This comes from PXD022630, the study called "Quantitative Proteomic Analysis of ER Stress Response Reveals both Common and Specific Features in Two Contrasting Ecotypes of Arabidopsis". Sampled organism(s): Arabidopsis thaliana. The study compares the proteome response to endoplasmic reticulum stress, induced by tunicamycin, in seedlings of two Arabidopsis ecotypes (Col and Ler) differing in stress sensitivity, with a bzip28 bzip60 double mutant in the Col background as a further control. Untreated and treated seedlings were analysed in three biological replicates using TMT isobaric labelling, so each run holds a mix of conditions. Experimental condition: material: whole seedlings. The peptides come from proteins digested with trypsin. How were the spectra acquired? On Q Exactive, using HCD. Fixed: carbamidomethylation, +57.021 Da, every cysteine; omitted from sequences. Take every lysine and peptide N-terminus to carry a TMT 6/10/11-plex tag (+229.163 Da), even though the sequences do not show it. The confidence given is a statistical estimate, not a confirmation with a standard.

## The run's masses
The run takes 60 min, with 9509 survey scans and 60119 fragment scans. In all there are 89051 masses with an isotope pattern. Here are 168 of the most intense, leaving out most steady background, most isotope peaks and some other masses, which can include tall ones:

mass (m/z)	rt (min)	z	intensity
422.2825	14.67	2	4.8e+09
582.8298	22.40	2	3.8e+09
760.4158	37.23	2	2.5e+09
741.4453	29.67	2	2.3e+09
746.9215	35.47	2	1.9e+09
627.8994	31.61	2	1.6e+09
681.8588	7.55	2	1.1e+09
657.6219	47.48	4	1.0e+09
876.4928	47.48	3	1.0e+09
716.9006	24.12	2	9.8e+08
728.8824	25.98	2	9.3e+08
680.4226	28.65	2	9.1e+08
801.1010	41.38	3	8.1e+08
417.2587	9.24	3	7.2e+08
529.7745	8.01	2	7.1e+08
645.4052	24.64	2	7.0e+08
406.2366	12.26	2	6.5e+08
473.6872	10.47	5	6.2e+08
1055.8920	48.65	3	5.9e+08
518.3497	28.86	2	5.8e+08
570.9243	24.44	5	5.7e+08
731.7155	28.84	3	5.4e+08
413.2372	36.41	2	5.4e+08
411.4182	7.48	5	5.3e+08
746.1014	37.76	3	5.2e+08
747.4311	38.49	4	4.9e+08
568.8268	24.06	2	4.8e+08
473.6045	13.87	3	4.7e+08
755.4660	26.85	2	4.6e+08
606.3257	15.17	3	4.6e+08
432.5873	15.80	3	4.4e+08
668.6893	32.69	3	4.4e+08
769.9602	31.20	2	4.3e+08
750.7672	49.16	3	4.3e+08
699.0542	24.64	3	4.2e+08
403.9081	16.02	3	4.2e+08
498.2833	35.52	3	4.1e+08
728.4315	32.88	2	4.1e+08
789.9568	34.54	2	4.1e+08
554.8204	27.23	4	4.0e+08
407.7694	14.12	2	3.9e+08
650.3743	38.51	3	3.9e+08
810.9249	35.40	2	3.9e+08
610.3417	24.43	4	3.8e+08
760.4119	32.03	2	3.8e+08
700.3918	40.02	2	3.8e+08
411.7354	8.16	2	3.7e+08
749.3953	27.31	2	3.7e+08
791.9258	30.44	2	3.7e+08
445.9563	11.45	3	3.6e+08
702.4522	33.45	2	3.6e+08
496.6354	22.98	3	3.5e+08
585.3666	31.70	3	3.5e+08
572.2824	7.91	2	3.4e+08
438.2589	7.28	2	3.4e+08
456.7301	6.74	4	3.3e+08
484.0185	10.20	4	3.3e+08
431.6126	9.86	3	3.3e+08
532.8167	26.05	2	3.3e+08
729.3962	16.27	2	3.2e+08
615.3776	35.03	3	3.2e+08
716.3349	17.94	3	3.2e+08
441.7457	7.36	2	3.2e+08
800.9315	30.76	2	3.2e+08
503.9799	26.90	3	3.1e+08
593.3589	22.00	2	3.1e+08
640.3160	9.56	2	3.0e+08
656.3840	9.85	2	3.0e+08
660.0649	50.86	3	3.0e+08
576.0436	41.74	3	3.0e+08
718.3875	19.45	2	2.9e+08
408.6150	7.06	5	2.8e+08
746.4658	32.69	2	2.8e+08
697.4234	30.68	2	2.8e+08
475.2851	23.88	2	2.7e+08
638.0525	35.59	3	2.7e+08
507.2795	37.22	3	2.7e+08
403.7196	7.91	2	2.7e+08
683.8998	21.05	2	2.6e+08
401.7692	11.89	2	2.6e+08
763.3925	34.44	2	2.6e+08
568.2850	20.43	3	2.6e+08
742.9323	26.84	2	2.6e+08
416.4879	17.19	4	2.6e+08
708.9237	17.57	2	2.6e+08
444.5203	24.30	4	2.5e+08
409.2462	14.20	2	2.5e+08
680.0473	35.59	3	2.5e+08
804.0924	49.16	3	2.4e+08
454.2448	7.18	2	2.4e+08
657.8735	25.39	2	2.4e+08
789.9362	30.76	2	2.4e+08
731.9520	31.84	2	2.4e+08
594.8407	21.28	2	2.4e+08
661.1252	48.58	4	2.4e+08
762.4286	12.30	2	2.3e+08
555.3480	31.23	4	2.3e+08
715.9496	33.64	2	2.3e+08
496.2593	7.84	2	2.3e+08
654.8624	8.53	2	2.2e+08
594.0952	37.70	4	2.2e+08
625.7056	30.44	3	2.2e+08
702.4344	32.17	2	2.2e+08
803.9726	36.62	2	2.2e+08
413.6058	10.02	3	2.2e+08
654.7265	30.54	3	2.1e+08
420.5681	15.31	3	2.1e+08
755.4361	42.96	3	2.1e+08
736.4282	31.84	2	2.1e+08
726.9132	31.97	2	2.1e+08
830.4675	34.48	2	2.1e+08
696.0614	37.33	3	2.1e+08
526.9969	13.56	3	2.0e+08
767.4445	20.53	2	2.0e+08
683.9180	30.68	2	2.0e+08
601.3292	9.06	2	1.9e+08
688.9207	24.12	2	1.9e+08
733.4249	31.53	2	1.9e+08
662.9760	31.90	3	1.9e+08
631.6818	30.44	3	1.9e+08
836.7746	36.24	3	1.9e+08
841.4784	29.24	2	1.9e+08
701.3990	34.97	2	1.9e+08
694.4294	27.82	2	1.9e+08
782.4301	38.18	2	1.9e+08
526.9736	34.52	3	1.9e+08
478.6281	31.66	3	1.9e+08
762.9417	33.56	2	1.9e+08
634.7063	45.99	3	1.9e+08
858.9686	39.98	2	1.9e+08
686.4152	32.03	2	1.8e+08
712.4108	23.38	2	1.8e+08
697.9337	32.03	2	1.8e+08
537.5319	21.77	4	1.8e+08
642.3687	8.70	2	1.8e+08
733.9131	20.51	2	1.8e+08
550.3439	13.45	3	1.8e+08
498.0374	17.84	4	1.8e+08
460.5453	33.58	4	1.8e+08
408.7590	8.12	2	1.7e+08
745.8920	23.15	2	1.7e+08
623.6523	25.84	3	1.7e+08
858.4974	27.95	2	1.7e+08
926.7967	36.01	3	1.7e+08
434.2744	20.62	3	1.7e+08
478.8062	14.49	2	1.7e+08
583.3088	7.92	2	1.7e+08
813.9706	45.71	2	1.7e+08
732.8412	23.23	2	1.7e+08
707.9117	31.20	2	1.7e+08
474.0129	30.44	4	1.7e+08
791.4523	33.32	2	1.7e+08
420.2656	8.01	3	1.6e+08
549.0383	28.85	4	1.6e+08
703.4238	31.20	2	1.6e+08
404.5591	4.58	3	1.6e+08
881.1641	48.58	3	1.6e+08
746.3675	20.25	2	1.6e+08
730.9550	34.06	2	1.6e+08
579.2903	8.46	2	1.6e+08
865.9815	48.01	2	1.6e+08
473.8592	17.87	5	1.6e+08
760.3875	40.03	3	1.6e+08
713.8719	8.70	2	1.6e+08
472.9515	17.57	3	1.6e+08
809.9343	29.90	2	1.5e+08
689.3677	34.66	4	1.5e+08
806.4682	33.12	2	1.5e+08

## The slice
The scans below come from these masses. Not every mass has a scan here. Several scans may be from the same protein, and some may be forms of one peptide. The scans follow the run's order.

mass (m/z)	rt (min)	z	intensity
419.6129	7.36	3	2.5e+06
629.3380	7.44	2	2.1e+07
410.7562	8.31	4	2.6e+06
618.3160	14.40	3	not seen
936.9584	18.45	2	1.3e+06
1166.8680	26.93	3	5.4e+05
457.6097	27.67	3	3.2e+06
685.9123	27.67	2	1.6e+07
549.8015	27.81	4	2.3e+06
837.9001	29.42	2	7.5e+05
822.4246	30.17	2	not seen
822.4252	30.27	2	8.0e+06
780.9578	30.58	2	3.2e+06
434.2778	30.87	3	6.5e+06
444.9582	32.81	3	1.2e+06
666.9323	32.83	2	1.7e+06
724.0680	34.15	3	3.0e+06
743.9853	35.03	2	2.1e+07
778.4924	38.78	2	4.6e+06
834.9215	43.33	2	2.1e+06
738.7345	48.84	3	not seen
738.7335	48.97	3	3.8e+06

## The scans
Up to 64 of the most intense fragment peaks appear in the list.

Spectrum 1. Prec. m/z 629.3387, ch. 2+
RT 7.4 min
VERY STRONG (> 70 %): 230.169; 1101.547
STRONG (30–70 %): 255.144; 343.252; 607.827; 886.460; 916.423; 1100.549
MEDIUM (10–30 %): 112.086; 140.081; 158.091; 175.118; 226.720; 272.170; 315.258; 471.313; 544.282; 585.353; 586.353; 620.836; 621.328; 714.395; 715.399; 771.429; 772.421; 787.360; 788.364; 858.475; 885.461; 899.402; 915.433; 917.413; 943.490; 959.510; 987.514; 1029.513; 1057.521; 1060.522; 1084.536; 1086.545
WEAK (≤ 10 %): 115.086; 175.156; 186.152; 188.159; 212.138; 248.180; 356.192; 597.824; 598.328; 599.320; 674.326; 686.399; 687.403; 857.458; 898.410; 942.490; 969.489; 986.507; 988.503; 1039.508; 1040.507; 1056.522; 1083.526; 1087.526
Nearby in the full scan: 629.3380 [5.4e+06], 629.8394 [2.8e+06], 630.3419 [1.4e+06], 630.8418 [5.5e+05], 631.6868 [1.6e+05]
Proposed peptide: LQNEGNTPR
Chance of being right: 99%
Competing matches: none
Annotated peaks: 112.086 imm R-NH3; 158.091 y1-NH3; 175.118 y1; 230.169 tag ion; 255.144 y2-NH3; 272.170 y2; 315.258 a1; 343.252 b1; 356.192 y3-NH3; 471.313 b2; 544.282 y5; 585.353 b3; 620.836 prec-NH3(2+); 686.399 a4; 714.395 b4; 787.360 y7; 857.458 a6; 885.461 b6; 898.410 y8-NH3; 899.402 y8-NH3 isotope; 915.433 y8; 969.489 b7-NH3; 986.507 b7

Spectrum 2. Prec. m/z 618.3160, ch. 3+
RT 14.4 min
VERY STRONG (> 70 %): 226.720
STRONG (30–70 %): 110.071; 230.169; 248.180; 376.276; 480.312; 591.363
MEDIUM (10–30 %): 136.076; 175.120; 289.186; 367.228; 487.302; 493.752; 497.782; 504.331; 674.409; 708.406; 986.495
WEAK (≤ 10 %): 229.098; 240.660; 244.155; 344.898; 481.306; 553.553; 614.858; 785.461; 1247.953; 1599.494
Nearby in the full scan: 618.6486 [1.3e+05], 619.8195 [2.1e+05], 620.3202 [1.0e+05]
Proposed peptide: HLPMYDEM(ox)SQK
Chance of being right: 99%
Competing matches: none
Annotated peaks: 110.071 imm H; 136.076 imm Y; 229.098 internal-PM; 230.169 tag ion; 240.660 b2(2+); 244.155 y2-NH3(2+); 289.186 b3(2+); 367.228 b1; 376.276 y1; 480.312 b2; 487.302 y2-NH3; 493.752 b6(2+); 504.331 y2; 591.363 y3; 674.409 y4-CH4SO; 708.406 b4; 986.495 b6

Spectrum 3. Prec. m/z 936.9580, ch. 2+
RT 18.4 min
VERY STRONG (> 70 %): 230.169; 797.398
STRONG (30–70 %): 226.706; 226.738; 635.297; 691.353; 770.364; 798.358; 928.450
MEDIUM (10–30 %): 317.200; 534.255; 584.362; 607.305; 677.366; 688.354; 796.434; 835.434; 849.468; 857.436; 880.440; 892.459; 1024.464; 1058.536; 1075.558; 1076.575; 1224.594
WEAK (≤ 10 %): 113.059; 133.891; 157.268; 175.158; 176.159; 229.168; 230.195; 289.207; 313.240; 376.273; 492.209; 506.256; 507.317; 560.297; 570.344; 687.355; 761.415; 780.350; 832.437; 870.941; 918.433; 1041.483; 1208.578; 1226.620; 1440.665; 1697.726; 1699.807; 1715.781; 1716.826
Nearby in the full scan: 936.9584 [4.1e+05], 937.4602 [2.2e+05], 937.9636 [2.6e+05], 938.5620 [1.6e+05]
Proposed peptide: SGCTYPEKPDFN
Chance of being right: 99%
Competing matches: none
Annotated peaks: 230.169 tag ion; 289.207 a1; 317.200 b1; 492.209 y4; 506.256 a3; 534.255 b3; 570.344 internal-KPD; 584.362 internal-PEK; 607.305 a4; 635.297 b4; 691.353 b8(2+); 770.364 y11-NH3(2+); 780.350 b5-H2O; 796.434 internal-PEKPD; 797.398 b10(2+); 798.358 b5; 832.437 y5-NH3; 849.468 y5; 870.941 b11(2+); 928.450 prec-NH3(2+); 1024.464 b7; 1058.536 y7-NH3; 1075.558 y7; 1076.575 y7 isotope

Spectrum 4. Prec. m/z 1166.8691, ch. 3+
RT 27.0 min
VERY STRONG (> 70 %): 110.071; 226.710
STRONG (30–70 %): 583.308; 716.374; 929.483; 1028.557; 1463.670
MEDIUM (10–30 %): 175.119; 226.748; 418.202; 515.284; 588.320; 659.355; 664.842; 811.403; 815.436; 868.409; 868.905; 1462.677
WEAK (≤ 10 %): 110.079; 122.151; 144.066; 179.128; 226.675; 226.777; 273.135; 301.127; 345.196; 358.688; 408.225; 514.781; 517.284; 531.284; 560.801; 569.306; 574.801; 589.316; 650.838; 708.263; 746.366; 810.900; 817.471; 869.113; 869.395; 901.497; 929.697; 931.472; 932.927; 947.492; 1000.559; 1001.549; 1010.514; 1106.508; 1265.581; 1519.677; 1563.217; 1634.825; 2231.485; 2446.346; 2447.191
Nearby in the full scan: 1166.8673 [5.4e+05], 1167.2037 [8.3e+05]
Proposed peptide: DATAAGVNVHYYEDEATPTGTCGVCVLGGER
Chance of being right: 99%
Competing matches: none
Annotated peaks: 110.071 imm H; 175.119 y1; 273.135 internal-HY-CO; 301.127 internal-HY; 345.196 b1; 418.202 y4; 517.284 b3; 531.284 y5; 574.801 b10-NH3(2+); 583.308 b10(2+); 588.320 b4; 589.316 b4 isotope; 659.355 b5; 664.842 b11(2+); 716.374 b6; 746.366 b12(2+); 810.900 b13(2+); 815.436 b7; 868.409 b14(2+); 868.905 b14(2+) isotope; 869.395 b14(2+) 2nd isotope; 901.497 a8; 929.483 b8; 932.927 b15(2+); 1000.559 a9; 1001.549 a9 isotope; 1028.557 b9; 1106.508 y10; 1462.677 y14; 1463.670 y14 isotope

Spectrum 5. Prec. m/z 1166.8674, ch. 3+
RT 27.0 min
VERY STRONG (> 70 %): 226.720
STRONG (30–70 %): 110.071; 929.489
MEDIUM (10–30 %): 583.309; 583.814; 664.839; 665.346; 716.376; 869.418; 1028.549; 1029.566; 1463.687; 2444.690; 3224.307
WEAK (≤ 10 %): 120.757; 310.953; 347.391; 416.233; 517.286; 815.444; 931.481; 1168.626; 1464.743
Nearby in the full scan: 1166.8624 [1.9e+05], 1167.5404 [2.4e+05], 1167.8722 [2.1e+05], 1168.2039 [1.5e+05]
Same precursor as scan 4 and at about the same time. Recurring here: scan 4's b3, b6, b7, b8, b9, b10(2+) and b11(2+).
Proposed peptide: DATAAGVNVHYYEDEATPTGTCGVCVLGGER
Chance of being right: 90%
Competing matches: none
Annotated peaks: 110.071 imm H; 416.233 b2; 517.286 b3; 583.309 b10(2+); 583.814 b10(2+) isotope; 664.839 b11(2+); 665.346 b11(2+) isotope; 716.376 b6; 815.444 b7; 929.489 b8; 1028.549 b9; 1029.566 b9 isotope

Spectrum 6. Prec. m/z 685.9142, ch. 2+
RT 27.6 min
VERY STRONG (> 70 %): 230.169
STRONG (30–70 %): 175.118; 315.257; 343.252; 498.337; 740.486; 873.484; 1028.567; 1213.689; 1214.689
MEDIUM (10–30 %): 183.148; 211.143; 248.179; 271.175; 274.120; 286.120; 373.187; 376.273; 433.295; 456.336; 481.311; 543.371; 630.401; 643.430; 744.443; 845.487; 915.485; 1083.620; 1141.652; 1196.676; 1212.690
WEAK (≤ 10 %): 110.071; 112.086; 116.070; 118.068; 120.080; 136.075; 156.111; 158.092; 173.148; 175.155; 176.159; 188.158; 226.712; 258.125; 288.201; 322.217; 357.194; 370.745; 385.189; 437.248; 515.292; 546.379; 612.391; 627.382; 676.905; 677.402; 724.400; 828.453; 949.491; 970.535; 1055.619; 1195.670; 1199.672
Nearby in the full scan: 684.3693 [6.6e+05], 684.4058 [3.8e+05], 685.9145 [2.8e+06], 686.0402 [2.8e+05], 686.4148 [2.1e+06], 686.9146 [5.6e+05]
Proposed peptide: ILSSNEPILR
Chance of being right: 99%
Competing matches: none
Annotated peaks: 112.086 imm R-NH3; 158.092 y1-NH3; 175.118 y1; 183.148 internal-PI-CO; 211.143 internal-PI; 230.169 tag ion; 271.175 y2-NH3; 288.201 y2; 315.257 a1; 343.252 b1; 456.336 b2; 481.311 y4-NH3; 498.337 y4; 543.371 b3; 612.391 b4-H2O; 627.382 y5; 630.401 b4; 676.905 prec-H2O(2+); 677.402 prec-NH3(2+); 724.400 y6-NH3; 744.443 b5; 828.453 y7; 845.487 a6; 873.484 b6; 915.485 y8; 970.535 b7; 1028.567 y9; 1055.619 a8; 1083.620 b8

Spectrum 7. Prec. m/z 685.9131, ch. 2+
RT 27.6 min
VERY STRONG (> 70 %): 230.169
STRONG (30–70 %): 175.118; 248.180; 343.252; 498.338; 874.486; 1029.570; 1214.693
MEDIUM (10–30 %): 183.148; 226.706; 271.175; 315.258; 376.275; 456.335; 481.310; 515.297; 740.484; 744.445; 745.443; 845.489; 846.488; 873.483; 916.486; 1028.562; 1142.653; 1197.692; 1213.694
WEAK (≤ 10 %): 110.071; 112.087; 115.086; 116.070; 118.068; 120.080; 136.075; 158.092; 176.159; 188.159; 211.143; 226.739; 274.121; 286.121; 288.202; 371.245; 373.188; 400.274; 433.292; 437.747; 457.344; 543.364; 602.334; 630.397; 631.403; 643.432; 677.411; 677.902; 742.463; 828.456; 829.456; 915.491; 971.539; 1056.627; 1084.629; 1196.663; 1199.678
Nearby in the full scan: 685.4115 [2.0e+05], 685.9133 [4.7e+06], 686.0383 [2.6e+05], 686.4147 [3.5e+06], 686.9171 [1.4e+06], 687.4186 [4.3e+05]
Same precursor as scan 6 and at about the same time. The peaks in common include scan 6's b5, b6, y1, y2, y4, y7, y8 and y9.
Proposed peptide: ILSSNEPILR
Chance of being right: 99%
Competing matches: none
Annotated peaks: 112.087 imm R-NH3; 158.092 y1-NH3; 175.118 y1; 230.169 tag ion; 271.175 y2-NH3; 288.202 y2; 315.258 a1; 343.252 b1; 456.335 b2; 457.344 b2 isotope; 481.310 y4-NH3; 498.338 y4; 543.364 b3; 630.397 b4; 744.445 b5; 828.456 y7; 845.489 a6; 846.488 a6 isotope; 873.483 b6; 915.491 y8; 1028.562 y9

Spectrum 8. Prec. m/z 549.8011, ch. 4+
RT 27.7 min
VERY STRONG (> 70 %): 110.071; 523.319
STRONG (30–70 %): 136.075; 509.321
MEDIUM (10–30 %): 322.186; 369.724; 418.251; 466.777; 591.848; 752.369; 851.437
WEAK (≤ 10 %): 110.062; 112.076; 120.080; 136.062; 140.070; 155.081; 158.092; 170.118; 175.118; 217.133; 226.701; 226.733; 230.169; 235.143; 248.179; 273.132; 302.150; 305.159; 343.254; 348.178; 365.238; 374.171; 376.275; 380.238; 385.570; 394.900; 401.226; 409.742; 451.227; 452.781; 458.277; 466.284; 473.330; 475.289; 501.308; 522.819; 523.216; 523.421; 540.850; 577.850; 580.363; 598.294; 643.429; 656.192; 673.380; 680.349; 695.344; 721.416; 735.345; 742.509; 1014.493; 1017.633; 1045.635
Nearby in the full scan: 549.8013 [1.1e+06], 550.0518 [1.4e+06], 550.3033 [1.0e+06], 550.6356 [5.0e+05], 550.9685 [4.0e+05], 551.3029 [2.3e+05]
Proposed peptide: RPPTGPPLHYVGPFEFR
Chance of being right: 99%
Competing matches: none
Annotated peaks: 110.071 imm H; 120.080 imm F; 136.075 imm Y; 155.081 internal-GP; 158.092 y1-NH3; 175.118 y1; 230.169 tag ion; 302.150 internal-GPF; 305.159 y2-NH3; 322.186 y2; 348.178 y5(2+); 369.724 b5(2+); 374.171 internal-PFE; 394.900 b9(3+); 409.742 b6-NH3(2+); 418.251 b6(2+); 451.227 y3; 466.777 b7(2+); 523.319 b8(2+); 591.848 b9(2+); 598.294 y4; 673.380 b10(2+); 695.344 y5; 721.416 b5-NH3; 735.345 y6-NH3; 752.369 y6; 851.437 y7; 1014.493 y8; 1017.633 a8; 1045.635 b8

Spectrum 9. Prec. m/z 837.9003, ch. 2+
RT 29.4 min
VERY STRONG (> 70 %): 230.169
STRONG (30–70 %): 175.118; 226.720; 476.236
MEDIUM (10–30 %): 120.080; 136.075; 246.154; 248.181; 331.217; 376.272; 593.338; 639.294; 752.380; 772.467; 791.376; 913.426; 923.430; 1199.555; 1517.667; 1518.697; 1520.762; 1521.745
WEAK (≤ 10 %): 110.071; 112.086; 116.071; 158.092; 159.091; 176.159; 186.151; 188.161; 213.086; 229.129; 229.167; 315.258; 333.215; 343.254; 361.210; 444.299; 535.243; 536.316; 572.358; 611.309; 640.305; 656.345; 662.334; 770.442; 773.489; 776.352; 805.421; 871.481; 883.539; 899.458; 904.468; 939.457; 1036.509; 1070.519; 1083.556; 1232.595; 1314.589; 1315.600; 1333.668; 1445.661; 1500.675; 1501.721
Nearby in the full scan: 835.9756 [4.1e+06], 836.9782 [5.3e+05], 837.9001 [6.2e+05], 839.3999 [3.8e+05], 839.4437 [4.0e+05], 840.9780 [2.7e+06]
Proposed peptide: MDYIFGNETEAR
Chance of being right: 99%
Competing matches: none
Annotated peaks: 112.086 imm R-NH3; 120.080 imm F; 136.075 imm Y; 158.092 y1-NH3; 175.118 y1; 229.129 y2-NH3; 230.169 tag ion; 246.154 y2; 333.215 a1; 361.210 b1; 476.236 b2; 611.309 a3; 639.294 b3; 640.305 b3 isotope; 752.380 b4; 776.352 y7; 899.458 b5; 923.430 y8; 1036.509 y9; 1070.519 b7; 1199.555 b8; 1314.589 y11; 1315.600 y11 isotope; 1500.675 b11

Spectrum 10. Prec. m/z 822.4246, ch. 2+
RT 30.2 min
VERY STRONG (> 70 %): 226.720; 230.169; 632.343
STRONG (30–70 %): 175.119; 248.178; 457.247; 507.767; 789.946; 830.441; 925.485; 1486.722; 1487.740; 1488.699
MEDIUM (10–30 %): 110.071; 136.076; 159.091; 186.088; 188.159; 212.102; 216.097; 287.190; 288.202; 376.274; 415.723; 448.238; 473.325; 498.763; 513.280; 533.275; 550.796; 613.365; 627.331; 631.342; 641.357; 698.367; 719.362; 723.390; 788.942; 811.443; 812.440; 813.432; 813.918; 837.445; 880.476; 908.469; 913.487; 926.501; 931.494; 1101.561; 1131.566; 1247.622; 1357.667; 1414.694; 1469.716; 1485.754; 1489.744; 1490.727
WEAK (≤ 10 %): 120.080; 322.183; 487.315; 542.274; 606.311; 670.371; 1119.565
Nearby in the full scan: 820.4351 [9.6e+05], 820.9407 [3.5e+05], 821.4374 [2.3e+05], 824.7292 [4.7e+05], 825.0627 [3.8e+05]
Proposed peptide: GPENAINPNWFR
Chance of being right: 99%
Competing matches: none
Annotated peaks: 120.080 imm F; 159.091 imm W; 175.119 y1; 230.169 tag ion; 287.190 b1; 322.183 y2; 513.280 b3; 627.331 b4; 670.371 a5; 698.367 b5; 719.362 y5; 811.443 b6; 813.432 prec-H2O(2+); 813.918 prec-NH3(2+); 908.469 b7-NH3; 925.485 b7; 926.501 b7 isotope; 1119.565 b9-NH3; 1131.566 y9; 1357.667 y11; 1469.716 b11

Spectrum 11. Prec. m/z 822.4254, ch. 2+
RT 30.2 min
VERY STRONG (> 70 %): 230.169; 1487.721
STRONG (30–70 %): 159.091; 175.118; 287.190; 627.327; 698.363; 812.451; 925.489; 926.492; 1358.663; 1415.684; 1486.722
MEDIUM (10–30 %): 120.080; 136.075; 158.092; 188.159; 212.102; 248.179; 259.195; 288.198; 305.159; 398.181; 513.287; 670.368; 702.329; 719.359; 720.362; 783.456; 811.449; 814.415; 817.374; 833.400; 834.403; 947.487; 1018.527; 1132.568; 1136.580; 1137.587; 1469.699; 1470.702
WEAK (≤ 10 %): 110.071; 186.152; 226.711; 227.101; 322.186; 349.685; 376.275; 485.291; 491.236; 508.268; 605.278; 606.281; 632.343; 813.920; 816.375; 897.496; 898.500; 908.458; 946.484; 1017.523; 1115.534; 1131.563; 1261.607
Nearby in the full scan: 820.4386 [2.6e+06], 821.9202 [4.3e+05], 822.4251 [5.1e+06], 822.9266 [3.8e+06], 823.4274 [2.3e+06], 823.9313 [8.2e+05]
Same precursor as scan 10 and at about the same time. Recurring here: that scan's b4, b5, b6, b7, y1, y2, y5 and y9.
Proposed peptide: GPENAINPNWFR
Chance of being right: 99%
Competing matches: none
Annotated peaks: 120.080 imm F; 158.092 y1-NH3; 159.091 imm W; 175.118 y1; 230.169 tag ion; 259.195 a1; 287.190 b1; 288.198 b1 isotope; 305.159 y2-NH3; 322.186 y2; 398.181 internal-PNW; 485.291 a3; 491.236 y3-NH3; 508.268 y3; 513.287 b3; 605.278 y4-NH3; 627.327 b4; 670.368 a5; 698.363 b5; 702.329 y5-NH3; 719.359 y5; 783.456 a6; 811.449 b6; 816.375 y6-NH3; 833.400 y6; 897.496 a7; 908.458 b7-NH3; 925.489 b7; 946.484 y7; 1017.523 y8; 1131.563 y9; 1136.580 b9

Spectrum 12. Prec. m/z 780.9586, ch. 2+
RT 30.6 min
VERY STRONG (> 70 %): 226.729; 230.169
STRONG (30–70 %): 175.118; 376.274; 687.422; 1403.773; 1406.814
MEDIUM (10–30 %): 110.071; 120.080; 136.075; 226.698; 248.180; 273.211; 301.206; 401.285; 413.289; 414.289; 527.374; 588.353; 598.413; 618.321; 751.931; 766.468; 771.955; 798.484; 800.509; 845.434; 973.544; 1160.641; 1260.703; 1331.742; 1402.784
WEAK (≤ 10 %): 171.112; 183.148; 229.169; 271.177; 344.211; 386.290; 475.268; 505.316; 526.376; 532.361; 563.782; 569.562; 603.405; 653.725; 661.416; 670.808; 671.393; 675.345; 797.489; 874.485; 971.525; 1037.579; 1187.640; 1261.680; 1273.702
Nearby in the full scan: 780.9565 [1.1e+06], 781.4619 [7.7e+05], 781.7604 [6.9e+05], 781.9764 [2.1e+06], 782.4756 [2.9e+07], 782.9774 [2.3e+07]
Proposed peptide: ASSIVISGTDIIR
Chance of being right: 99%
Competing matches: none
Annotated peaks: 175.118 y1; 230.169 tag ion; 271.177 y2-NH3; 273.211 a1; 301.206 b1; 401.285 y3; 475.268 b3; 588.353 b4; 687.422 b5; 771.955 prec-H2O(2+); 800.509 b6; 874.485 y8; 973.544 y9; 1160.641 b10; 1260.703 y12; 1273.702 b11

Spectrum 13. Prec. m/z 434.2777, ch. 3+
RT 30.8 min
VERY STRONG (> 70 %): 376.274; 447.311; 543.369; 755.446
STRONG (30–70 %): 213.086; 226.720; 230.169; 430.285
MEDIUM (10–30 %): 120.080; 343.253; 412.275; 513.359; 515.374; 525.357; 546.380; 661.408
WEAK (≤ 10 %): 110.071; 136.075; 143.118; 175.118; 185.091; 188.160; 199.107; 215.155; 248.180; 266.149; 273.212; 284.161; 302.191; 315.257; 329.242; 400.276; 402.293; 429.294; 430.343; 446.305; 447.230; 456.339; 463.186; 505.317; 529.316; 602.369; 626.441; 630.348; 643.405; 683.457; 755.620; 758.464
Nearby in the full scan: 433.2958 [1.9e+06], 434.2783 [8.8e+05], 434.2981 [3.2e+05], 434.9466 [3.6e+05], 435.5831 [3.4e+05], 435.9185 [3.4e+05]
Proposed peptide: ISLPDVAK
Chance of being right: 99%
Competing matches: none
Annotated peaks: 185.091 internal-PD-CO; 213.086 internal-PD; 230.169 tag ion; 315.257 a1; 343.253 b1; 376.274 y1; 402.293 a2; 412.275 b2-H2O; 429.294 y2-H2O; 430.285 b2; 447.311 y2; 515.374 a3; 525.357 b3-H2O; 543.369 b3; 546.380 y3; 643.405 y4-H2O; 661.408 y4; 755.446 b5; 758.464 y5

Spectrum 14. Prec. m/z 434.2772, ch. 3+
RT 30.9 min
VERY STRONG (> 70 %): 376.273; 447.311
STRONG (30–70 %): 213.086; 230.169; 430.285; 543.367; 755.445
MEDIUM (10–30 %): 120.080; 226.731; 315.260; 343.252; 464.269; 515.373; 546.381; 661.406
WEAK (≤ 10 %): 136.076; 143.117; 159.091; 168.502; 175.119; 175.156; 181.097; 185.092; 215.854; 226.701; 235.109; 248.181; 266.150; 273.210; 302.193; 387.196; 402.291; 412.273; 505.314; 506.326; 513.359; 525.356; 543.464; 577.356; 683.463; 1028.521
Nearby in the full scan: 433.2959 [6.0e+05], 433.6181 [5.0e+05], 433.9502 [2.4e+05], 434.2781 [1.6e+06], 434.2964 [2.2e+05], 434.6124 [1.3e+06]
Same precursor as scan 13 and at about the same time. The peaks in common include scan 13's b1, b2, b3, b5, y1, y2, y3 and y4.
Proposed peptide: ISLPDVAK
Chance of being right: 99%
Competing matches: none
Annotated peaks: 185.092 internal-PD-CO; 213.086 internal-PD; 230.169 tag ion; 315.260 a1; 343.252 b1; 376.273 y1; 402.291 a2; 412.273 b2-H2O; 430.285 b2; 447.311 y2; 515.373 a3; 525.356 b3-H2O; 543.367 b3; 546.381 y3; 661.406 y4; 755.445 b5

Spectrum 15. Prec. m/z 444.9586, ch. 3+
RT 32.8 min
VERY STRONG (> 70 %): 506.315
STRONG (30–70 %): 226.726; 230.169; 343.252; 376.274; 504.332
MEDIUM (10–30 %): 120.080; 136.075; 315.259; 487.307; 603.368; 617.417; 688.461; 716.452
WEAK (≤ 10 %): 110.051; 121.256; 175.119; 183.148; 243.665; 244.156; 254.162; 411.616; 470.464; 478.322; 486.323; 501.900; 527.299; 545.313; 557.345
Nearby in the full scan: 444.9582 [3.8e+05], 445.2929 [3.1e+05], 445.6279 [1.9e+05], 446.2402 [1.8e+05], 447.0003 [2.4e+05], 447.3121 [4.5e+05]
Proposed peptide: IYPILQK
Chance of being right: 95%
Competing matches: none
Annotated peaks: 136.075 imm Y; 230.169 tag ion; 244.156 y2-NH3(2+); 315.259 a1; 343.252 b1; 376.274 y1; 478.322 a2; 486.323 y2-H2O; 487.307 y2-NH3; 504.332 y2; 506.315 b2; 603.368 b3; 617.417 y3; 688.461 a4; 716.452 b4

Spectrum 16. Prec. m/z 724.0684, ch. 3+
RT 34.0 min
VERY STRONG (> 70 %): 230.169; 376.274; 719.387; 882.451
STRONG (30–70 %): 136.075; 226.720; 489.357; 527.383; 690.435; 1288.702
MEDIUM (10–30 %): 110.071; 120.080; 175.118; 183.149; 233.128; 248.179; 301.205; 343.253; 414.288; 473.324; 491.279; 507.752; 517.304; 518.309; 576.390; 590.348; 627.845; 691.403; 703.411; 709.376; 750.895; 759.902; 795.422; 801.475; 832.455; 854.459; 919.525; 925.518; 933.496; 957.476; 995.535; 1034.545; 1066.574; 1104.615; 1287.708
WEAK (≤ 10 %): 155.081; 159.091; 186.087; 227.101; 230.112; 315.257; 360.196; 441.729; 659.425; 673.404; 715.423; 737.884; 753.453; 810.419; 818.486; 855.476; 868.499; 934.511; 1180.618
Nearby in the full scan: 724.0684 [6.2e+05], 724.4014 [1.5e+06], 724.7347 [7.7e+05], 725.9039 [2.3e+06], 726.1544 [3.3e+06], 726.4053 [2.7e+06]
Proposed peptide: FNVEYIAGGATQNSIK
Chance of being right: 99%
Competing matches: none
Annotated peaks: 120.080 imm F; 136.075 imm Y; 186.087 internal-AGG; 230.112 internal-TQ; 230.169 tag ion; 376.274 y1; 489.357 y2; 491.279 b2; 576.390 y3; 590.348 b3; 673.404 y4-NH3; 690.435 y4; 691.403 a4; 719.387 b4; 818.486 y5; 854.459 a5; 855.476 a5 isotope; 882.451 b5; 919.525 y6; 995.535 b6; 1066.574 b7; 1104.615 y9; 1180.618 b9

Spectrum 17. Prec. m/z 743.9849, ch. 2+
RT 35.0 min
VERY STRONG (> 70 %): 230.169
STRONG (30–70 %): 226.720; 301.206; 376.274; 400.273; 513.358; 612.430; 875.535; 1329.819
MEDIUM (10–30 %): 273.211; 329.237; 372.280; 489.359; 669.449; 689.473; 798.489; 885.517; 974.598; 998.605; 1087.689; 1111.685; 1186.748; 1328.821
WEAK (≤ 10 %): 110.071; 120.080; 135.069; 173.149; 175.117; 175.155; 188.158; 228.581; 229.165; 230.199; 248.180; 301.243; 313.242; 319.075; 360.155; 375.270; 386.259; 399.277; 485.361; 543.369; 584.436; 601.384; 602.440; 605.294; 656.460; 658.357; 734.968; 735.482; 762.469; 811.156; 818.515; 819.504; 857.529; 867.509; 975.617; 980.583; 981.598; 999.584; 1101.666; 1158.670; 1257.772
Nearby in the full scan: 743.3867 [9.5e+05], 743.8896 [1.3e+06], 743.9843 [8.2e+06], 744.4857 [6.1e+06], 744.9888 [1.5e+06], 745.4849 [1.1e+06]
Proposed peptide: AVLVGESLIK
Chance of being right: 90%
Competing matches: none
Annotated peaks: 230.169 tag ion; 273.211 a1; 301.206 b1; 372.280 a2; 376.274 y1; 400.273 b2; 485.361 a3; 489.359 y2; 513.358 b3; 584.436 y3-H2O; 602.440 y3; 612.430 b4; 669.449 b5; 689.473 y4; 734.968 prec-H2O(2+); 735.482 prec-H2O(2+) isotope; 798.489 b6; 818.515 y5; 819.504 y5 isotope; 857.529 y6-H2O; 867.509 b7-H2O; 875.535 y6; 885.517 b7; 974.598 y7; 975.617 y7 isotope; 980.583 b8-H2O; 981.598 b8-H2O isotope; 998.605 b8; 1087.689 y8; 1111.685 b9; 1186.748 y9

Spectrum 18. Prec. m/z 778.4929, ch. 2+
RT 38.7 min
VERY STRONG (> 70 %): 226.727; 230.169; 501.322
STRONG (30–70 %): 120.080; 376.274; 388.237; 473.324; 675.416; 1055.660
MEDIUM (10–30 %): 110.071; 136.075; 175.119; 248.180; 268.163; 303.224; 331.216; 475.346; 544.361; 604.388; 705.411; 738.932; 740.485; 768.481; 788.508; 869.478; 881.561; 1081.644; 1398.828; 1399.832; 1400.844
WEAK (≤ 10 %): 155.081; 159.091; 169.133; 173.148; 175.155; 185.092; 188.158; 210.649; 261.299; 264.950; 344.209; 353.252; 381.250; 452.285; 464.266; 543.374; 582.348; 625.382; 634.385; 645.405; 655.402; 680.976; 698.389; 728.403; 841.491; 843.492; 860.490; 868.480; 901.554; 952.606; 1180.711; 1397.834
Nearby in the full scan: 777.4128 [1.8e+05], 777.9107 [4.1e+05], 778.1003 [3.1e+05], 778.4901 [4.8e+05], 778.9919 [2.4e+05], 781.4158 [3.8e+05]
Proposed peptide: TGLPGLIAEVK
Chance of being right: 99%
Competing matches: none
Annotated peaks: 155.081 internal-PG; 230.169 tag ion; 268.163 internal-GLP; 303.224 a1; 331.216 b1; 376.274 y1; 381.250 internal-LPGL; 388.237 b2; 452.285 internal-PGLIA; 473.324 a3; 475.346 y2; 501.322 b3; 604.388 y3; 655.402 b5; 675.416 y4; 740.485 a6; 768.481 b6; 788.508 y5; 881.561 b7; 952.606 b8; 1055.660 y8; 1081.644 b9; 1180.711 b10

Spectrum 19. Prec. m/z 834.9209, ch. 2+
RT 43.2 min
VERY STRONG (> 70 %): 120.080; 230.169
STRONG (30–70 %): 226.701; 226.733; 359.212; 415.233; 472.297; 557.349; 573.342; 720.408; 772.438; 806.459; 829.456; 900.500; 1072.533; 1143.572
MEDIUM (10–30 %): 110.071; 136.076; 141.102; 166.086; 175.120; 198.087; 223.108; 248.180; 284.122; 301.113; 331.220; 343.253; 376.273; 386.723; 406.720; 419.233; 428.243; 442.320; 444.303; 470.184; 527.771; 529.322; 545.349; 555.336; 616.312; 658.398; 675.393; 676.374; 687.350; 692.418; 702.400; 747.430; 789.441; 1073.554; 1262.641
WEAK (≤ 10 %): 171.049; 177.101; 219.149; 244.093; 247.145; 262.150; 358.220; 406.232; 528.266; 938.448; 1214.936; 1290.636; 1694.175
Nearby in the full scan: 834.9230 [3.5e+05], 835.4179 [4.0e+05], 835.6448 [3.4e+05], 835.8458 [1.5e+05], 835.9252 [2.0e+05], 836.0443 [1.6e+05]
Proposed peptide: LVDTNGAGDAFVGGF
Chance of being right: 99%
Competing matches: none
Annotated peaks: 120.080 imm F; 166.086 y1; 223.108 y2; 230.169 tag ion; 244.093 internal-AGD; 301.113 internal-GAGD; 343.253 b1; 442.320 b2; 557.349 b3; 658.398 b4; 772.438 b5; 829.456 b6; 900.500 b7; 1072.533 b9; 1143.572 b10; 1262.641 a11; 1290.636 b11

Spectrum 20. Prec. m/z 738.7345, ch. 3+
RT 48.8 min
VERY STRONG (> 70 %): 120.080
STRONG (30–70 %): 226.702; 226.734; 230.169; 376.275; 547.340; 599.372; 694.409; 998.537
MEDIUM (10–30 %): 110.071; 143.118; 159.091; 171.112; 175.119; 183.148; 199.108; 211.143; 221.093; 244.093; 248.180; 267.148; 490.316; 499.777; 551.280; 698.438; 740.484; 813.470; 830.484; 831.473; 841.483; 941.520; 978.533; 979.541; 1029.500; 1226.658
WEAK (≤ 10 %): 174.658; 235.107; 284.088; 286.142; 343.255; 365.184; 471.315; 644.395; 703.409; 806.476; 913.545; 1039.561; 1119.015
Proposed peptide: IQQVDQGIDFFFGNK
Chance of being right: 99%
Competing matches: none
Annotated peaks: 120.080 imm F; 143.118 internal-GI-CO; 171.112 internal-GI; 230.169 tag ion; 244.093 internal-DQ; 286.142 internal-GID; 343.255 b1; 376.275 y1; 471.315 b2; 490.316 y2; 547.340 y3; 599.372 b3; 694.409 y4; 698.438 b4; 813.470 b5; 841.483 y5; 941.520 b6; 998.537 b7; 1226.658 b9

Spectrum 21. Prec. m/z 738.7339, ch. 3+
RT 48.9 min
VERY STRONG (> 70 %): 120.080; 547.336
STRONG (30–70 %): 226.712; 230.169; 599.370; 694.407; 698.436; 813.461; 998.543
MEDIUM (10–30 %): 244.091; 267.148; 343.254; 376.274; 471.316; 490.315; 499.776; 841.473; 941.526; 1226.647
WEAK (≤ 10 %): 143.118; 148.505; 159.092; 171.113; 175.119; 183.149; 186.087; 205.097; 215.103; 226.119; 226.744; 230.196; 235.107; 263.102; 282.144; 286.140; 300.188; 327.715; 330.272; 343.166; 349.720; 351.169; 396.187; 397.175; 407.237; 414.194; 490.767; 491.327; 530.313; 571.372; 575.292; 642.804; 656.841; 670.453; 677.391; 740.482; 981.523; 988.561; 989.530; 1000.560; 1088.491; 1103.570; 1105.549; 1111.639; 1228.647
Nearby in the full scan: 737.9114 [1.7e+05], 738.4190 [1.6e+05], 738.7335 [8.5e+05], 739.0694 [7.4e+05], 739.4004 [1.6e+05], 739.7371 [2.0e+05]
Same precursor as scan 20 and at about the same time. The peaks in common include scan 20's b6, b7, b9, y1, y2, y3, y4 and y5.
Proposed peptide: IQQVDQGIDFFFGNK
Chance of being right: 99%
Competing matches: none
Annotated peaks: 120.080 imm F; 143.118 internal-GI-CO; 171.113 internal-GI; 186.087 internal-QG; 205.097 internal-FG; 215.103 internal-VD; 230.169 tag ion; 235.107 internal-DF-CO; 244.091 internal-DQ; 263.102 internal-DF; 286.140 internal-GID; 343.166 internal-QVD; 343.254 b1; 376.274 y1; 414.194 internal-DQGI; 471.316 b2; 490.315 y2; 530.313 y3-NH3; 547.336 y3; 571.372 a3; 599.370 b3; 677.391 y4-NH3; 694.407 y4; 698.436 b4; 813.461 b5; 841.473 y5; 941.526 b6; 981.523 b7-NH3; 988.561 y6; 998.543 b7; 1103.570 y7; 1111.639 b8; 1226.647 b9

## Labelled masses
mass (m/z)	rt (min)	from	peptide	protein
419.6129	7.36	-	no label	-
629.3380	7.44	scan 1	LQNEGNTPR	indole-3-glycerol-phosphate synthase (A0A7G2FGM4)
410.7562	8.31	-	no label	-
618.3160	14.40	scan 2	HLPMYDEM(ox)SQK	ADK1
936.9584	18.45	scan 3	SGCTYPEKPDFN	ADK1 (or a close relative)
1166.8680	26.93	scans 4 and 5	DATAAGVNVHYYEDEATPTGTCGVCVLGGER	a variant or close relative of ADK1
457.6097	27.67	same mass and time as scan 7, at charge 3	ILSSNEPILR	FAH
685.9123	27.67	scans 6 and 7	ILSSNEPILR	FAH
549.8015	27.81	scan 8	RPPTGPPLHYVGPFEFR	indole-3-glycerol-phosphate synthase (A0A7G2FGM4)
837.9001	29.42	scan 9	MDYIFGNETEAR	ADK1
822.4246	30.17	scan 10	GPENAINPNWFR	FAH
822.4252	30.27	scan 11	GPENAINPNWFR	FAH
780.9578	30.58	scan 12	ASSIVISGTDIIR	FAH
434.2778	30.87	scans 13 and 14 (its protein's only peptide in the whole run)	ISLPDVAK	RPN3A (rests on one peptide)
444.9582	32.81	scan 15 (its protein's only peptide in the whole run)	IYPILQK	CSN4 (rests on one peptide)
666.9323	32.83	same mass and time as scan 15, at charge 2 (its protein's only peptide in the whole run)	IYPILQK	CSN4 (rests on one peptide)
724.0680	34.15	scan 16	FNVEYIAGGATQNSIK	ADK1 (or a close relative)
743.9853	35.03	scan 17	AVLVGESLIK	indole-3-glycerol-phosphate synthase (A0A7G2FGM4)
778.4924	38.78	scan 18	TGLPGLIAEVK	indole-3-glycerol-phosphate synthase (A0A7G2FGM4)
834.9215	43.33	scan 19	LVDTNGAGDAFVGGF	ADK1 (or a close relative)
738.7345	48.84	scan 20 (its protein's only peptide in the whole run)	IQQVDQGIDFFFGNK	60S ribosomal export protein NMD3 (A0A7G2EB84) (rests on one peptide)
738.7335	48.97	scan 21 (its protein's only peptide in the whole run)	IQQVDQGIDFFFGNK	60S ribosomal export protein NMD3 (A0A7G2EB84) (rests on one peptide)

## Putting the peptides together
- Scans 1, 8, 17 and 18: 4 peptides of indole-3-glycerol-phosphate synthase (AT9943_LOCUS21613, A0A7G2FGM4). These scans cover residues 185-210, 260-270 and 455-464 of its 482 residues.
- Scans 2, 3, 4, 5, 9, 16 and 19: 6 peptides of Adenosine kinase 1 (ADK1, Q9SF85) or of its close relatives.
- Scans 6, 7, 10, 11 and 12: 3 peptides of Fumarylacetoacetase (FAH, Q8RW90). These scans cover residues 93-102, 148-159 and 168-180 of its 421 residues.